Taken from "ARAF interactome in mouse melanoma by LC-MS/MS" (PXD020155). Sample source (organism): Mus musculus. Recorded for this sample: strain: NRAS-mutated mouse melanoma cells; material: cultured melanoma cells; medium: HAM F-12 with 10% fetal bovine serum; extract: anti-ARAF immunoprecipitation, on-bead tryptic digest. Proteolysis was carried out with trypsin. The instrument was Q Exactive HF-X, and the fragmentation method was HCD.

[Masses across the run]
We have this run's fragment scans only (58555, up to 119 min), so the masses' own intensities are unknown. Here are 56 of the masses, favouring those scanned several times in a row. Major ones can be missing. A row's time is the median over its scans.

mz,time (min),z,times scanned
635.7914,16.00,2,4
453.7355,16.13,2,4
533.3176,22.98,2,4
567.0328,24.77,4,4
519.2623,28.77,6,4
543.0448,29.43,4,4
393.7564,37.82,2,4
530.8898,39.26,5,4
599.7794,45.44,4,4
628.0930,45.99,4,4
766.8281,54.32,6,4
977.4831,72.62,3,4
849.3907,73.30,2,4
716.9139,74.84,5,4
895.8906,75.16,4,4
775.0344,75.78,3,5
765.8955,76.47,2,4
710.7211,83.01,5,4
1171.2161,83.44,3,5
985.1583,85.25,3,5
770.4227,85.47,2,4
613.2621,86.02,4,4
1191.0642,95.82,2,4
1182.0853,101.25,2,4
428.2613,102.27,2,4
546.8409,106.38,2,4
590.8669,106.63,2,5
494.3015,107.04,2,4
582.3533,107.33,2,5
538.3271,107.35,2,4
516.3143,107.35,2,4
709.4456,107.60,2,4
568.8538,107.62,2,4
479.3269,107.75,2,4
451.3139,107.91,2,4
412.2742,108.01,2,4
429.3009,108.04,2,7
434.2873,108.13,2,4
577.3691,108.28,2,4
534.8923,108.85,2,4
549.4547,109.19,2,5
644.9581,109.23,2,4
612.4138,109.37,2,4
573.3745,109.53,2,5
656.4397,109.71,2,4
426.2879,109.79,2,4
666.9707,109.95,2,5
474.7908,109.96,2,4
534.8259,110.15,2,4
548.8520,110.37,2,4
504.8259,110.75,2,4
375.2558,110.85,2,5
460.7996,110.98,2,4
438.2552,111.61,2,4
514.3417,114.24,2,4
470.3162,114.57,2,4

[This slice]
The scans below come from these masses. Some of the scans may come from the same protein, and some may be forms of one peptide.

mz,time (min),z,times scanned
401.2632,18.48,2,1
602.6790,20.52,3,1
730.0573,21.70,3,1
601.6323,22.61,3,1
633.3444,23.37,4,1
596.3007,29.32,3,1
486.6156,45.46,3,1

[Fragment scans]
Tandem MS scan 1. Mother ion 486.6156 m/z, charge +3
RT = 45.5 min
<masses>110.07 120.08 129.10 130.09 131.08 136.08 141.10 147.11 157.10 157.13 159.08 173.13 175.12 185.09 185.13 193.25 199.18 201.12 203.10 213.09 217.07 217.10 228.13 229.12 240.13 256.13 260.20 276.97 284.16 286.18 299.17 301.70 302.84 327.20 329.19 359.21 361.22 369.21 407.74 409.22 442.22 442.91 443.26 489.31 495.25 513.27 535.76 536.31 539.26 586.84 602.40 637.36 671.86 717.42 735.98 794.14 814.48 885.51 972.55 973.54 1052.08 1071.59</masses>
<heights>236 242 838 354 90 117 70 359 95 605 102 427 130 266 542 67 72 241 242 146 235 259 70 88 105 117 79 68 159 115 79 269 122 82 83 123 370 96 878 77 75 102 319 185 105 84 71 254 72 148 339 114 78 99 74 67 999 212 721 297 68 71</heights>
Proposed peptide: LATTVSAPDLKSVR
Posterior probability: 99%
From: Microtubule-associated protein 4 (Map4, P27546)
Peak annotations:
internal-SA-CO 131.08
a2 157.13
internal-SA 159.08
internal-TV-CO 173.13
y1 175.12
internal-PD-CO 185.09
b2 185.13
internal-TV 201.12
internal-TT 203.10
internal-PD 213.09
internal-DL 229.12
internal-SAP 256.13
b3 286.18
y5(2+) 301.70
y6(2+) 359.21
y3 361.22
b4-H2O 369.21
y7(2+) 407.74
y8(2+) 443.26
y4 489.31
y10(2+) 536.31
y11(2+) 586.84
y5 602.40
y12(2+) 637.36
y6 717.42
y7 814.48
y8 885.51
y9 972.55

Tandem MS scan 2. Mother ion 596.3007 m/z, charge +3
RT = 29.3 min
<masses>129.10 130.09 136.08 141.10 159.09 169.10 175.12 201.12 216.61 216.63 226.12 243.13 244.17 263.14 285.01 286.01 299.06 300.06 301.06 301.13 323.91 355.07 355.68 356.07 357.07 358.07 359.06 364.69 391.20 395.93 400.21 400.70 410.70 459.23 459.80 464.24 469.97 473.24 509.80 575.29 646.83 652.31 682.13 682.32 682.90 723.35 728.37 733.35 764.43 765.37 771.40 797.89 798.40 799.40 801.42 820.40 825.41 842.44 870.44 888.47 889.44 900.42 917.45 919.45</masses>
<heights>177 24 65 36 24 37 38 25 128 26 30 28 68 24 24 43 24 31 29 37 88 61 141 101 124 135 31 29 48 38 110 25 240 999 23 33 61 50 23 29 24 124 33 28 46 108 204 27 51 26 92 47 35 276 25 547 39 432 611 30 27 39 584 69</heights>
Proposed peptide: RNTTPTGAAPPAGMTSTR
Posterior probability: 99%
From: Microtubule-associated protein 4 (Map4, P27546)
Peak annotations:
internal-AP-CO 141.10
internal-AP 169.10
y1 175.12
internal-PAG 226.12
b7-H2O(2+) 355.68
b7(2+) 364.69
b8-H2O(2+) 391.20
b8(2+) 400.21
y8(2+) 410.70
y9(2+) 459.23
y4 464.24
b4 473.24
y6 652.31
y7 723.35
b7 728.37
a8 771.40
b17-H2O(2+) 797.89
b8 799.40
y8 820.40
a9 842.44
b9 870.44
y9-NH3 900.42
y9 917.45

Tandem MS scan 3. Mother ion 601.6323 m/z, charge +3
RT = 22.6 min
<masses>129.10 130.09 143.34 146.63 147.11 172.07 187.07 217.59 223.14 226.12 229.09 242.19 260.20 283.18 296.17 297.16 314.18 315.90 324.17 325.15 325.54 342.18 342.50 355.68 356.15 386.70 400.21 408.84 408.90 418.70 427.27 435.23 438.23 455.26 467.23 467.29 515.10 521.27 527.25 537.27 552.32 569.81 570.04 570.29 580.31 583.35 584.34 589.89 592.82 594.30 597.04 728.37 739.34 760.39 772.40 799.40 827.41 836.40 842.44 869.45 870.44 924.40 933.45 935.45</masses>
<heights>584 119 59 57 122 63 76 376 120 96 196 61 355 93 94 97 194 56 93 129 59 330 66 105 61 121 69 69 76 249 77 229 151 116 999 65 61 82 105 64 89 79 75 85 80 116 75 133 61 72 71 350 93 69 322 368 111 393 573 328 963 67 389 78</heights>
Compared with scan 2, this peptide measures about 15.99 Da heavier. Recurring here: that scan's b7, b8, b8(2+) and b9. Shifted by that mass, divided by the ion's charge: scan 2's y7 to 739.34, y8 to 836.40, y8(2+) to 418.70, y9 to 933.45, y9(2+) to 467.23.
Proposed peptide: RNTTPTGAAPPAGM[Oxidation]TSTR
Posterior probability: 90%
From: Microtubule-associated protein 4 (Map4, P27546)
Peak annotations:
internal-PAG 226.12
internal-GAAP 297.16
b7-H2O(2+) 355.68
y8-CH4SO(2+) 386.70
b8(2+) 400.21
y8(2+) 418.70
y9-CH4SO(2+) 435.23
y9(2+) 467.23
b5 570.29
b7 728.37
y7 739.34
y8-CH4SO 772.40
b8 799.40
y8 836.40
a9 842.44
y9-CH4SO 869.45
b9 870.44
y9 933.45

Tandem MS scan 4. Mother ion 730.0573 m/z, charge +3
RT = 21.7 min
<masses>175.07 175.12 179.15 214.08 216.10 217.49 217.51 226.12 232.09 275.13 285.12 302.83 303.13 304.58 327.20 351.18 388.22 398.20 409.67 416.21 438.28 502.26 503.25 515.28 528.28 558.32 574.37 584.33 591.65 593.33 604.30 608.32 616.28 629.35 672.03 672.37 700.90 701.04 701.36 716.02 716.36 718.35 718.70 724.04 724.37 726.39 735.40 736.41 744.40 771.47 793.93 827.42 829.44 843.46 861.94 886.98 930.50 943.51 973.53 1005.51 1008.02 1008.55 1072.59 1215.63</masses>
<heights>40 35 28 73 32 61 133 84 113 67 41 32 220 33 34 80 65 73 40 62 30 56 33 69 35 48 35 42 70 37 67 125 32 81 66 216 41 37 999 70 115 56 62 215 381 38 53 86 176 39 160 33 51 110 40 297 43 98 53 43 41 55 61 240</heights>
Proposed peptide: SSGALSVDKKPTSTKPSSSAPR
Posterior probability: 99%
From: Microtubule-associated protein 4 (Map4, P27546)
Peak annotations:
b2 175.07
y1 175.12
b3-H2O 214.08
internal-SGA 216.10
b3 232.09
a4 275.13
b4-H2O 285.12
b4 303.13
internal-KPT 327.20
y7(2+) 351.18
a5 388.22
b5-H2O 398.20
b5 416.21
b6 503.25
internal-PTSTK 515.28
y6 604.30
y12(2+) 608.32
y13(2+) 672.37
y21(3+) 701.04
y7 701.36
parent-H2O(3+) 724.04
parent-NH3(3+) 724.37
b15-H2O(2+) 735.40
y14(2+) 736.41
b15(2+) 744.40
y15(2+) 793.93
b9-H2O 827.42
y8 829.44
y16(2+) 843.46
y17(2+) 886.98
y9 930.50
y18(2+) 943.51
b10 973.53
y12 1215.63

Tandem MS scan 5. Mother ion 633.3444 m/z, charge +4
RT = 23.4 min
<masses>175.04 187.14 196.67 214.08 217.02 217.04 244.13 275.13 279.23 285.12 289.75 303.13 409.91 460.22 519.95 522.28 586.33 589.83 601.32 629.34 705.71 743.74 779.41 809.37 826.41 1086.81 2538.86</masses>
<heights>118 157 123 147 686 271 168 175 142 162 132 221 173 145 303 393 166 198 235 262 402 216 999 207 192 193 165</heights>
Against scan 4, this peptide measures about 342.20 Da heavier. Shared peaks include scan 4's b4. Shifted by that mass, divided by the ion's charge: that scan's y7(2+) to 522.28 (y10(2+) here), y12(2+) to 779.41 (y15(2+) here).
Proposed peptide: SSGALSVDKKPTSTKPSSSAPRVSR
Posterior probability: 60%
Other candidates: another sequence or form, probability 40%
From: Microtubule-associated protein 4 (Map4, P27546), if the peptide is right
Peak annotations:
b3-H2O 214.08
internal-DK 244.13
a4 275.13
b4-H2O 285.12
b4 303.13
y15(3+) 519.95
y10(2+) 522.28
b12(2+) 586.33
y23(4+) 589.83
y20(3+) 705.71
y15(2+) 779.41

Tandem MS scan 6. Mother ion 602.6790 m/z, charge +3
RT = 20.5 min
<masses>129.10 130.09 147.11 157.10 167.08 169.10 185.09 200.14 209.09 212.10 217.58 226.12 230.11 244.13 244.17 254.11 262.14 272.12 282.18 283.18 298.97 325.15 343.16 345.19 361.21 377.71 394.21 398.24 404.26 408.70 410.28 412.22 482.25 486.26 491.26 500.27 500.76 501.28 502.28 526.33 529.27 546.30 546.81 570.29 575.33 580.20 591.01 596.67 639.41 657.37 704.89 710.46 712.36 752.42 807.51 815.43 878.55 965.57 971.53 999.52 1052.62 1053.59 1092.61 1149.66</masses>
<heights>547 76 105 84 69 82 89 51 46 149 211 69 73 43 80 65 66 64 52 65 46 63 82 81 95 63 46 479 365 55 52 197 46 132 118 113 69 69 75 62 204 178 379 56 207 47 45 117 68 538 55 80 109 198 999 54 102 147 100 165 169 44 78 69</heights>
Proposed peptide: RTSPSKPSSAPALKPGPK
Posterior probability: 99%
From: Microtubule-associated protein 4 (Map4, P27546)
Peak annotations:
y1-H2O 129.10
y1-NH3 130.09
y1 147.11
internal-SP-CO 157.10
internal-SP-H2O 167.08
internal-AP 169.10
internal-SP 185.09
y2 244.17
internal-SPS-H2O 254.11
internal-SPS 272.12
internal-PAL 282.18
y3-H2O 283.18
internal-PSSA 343.16
b3 345.19
b7(2+) 377.71
y4 398.24
y8(2+) 404.26
internal-PALK 410.28
b8-H2O(2+) 412.22
b10-H2O(2+) 491.26
b10(2+) 500.27
a5 501.28
y5 526.33
b5 529.27
y12(2+) 575.33
parent-H2O(3+) 596.67
y6 639.41
b6 657.37
b14(2+) 704.89
y7 710.46
y8 807.51
y9 878.55
y10 965.57
a10 971.53
b10 999.52
y11 1052.62
y12 1149.66

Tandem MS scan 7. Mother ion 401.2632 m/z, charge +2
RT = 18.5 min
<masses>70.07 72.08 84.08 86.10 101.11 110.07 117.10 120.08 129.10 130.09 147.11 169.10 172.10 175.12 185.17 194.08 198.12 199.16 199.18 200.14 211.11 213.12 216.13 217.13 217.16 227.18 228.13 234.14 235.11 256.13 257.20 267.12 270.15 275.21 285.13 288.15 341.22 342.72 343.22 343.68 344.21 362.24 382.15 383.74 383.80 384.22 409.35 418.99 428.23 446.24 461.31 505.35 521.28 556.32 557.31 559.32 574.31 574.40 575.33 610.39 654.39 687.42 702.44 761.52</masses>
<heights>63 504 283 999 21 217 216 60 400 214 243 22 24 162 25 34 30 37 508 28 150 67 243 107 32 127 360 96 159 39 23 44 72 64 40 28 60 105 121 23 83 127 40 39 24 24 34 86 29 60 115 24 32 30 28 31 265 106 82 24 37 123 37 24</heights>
Proposed peptide: VQIVSKK
Posterior probability: 99%
From: Microtubule-associated protein 4 (Map4, P27546)
Peak annotations:
imm. V 72.08
imm. K-NH3 84.08
imm. L/I 86.10
imm. K 101.11
y1-H2O 129.10
y1-NH3 130.09
y1 147.11
internal-SK-H2O 198.12
a2 200.14
b2-NH3 211.11
internal-SK 216.13
b2 228.13
y2-H2O 257.20
y2 275.21
b3 341.22
y6-H2O(2+) 342.72
y6-NH3(2+) 343.22
y3 362.24
y4 461.31
y6 702.44

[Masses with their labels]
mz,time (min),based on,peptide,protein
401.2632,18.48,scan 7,VQIVSKK,Map4
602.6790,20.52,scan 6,RTSPSKPSSAPALKPGPK,Map4
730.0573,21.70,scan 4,SSGALSVDKKPTSTKPSSSAPR,Map4
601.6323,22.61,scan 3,RNTTPTGAAPPAGM[Oxidation]TSTR,Map4
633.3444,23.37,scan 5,SSGALSVDKKPTSTKPSSSAPRVSR (uncertain),"Map4, if the peptide is right"
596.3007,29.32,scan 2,RNTTPTGAAPPAGMTSTR,Map4
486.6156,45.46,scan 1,LATTVSAPDLKSVR,Map4

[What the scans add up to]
- Scans 1, 2, 3, 4, 6 and 7: 5 peptides of Microtubule-associated protein 4 (Map4, P27546). These scans cover residues 758-775, 844-861, 871-892, 896-909 and 965-971 of its 1125 residues. Scan 5 may belong here too.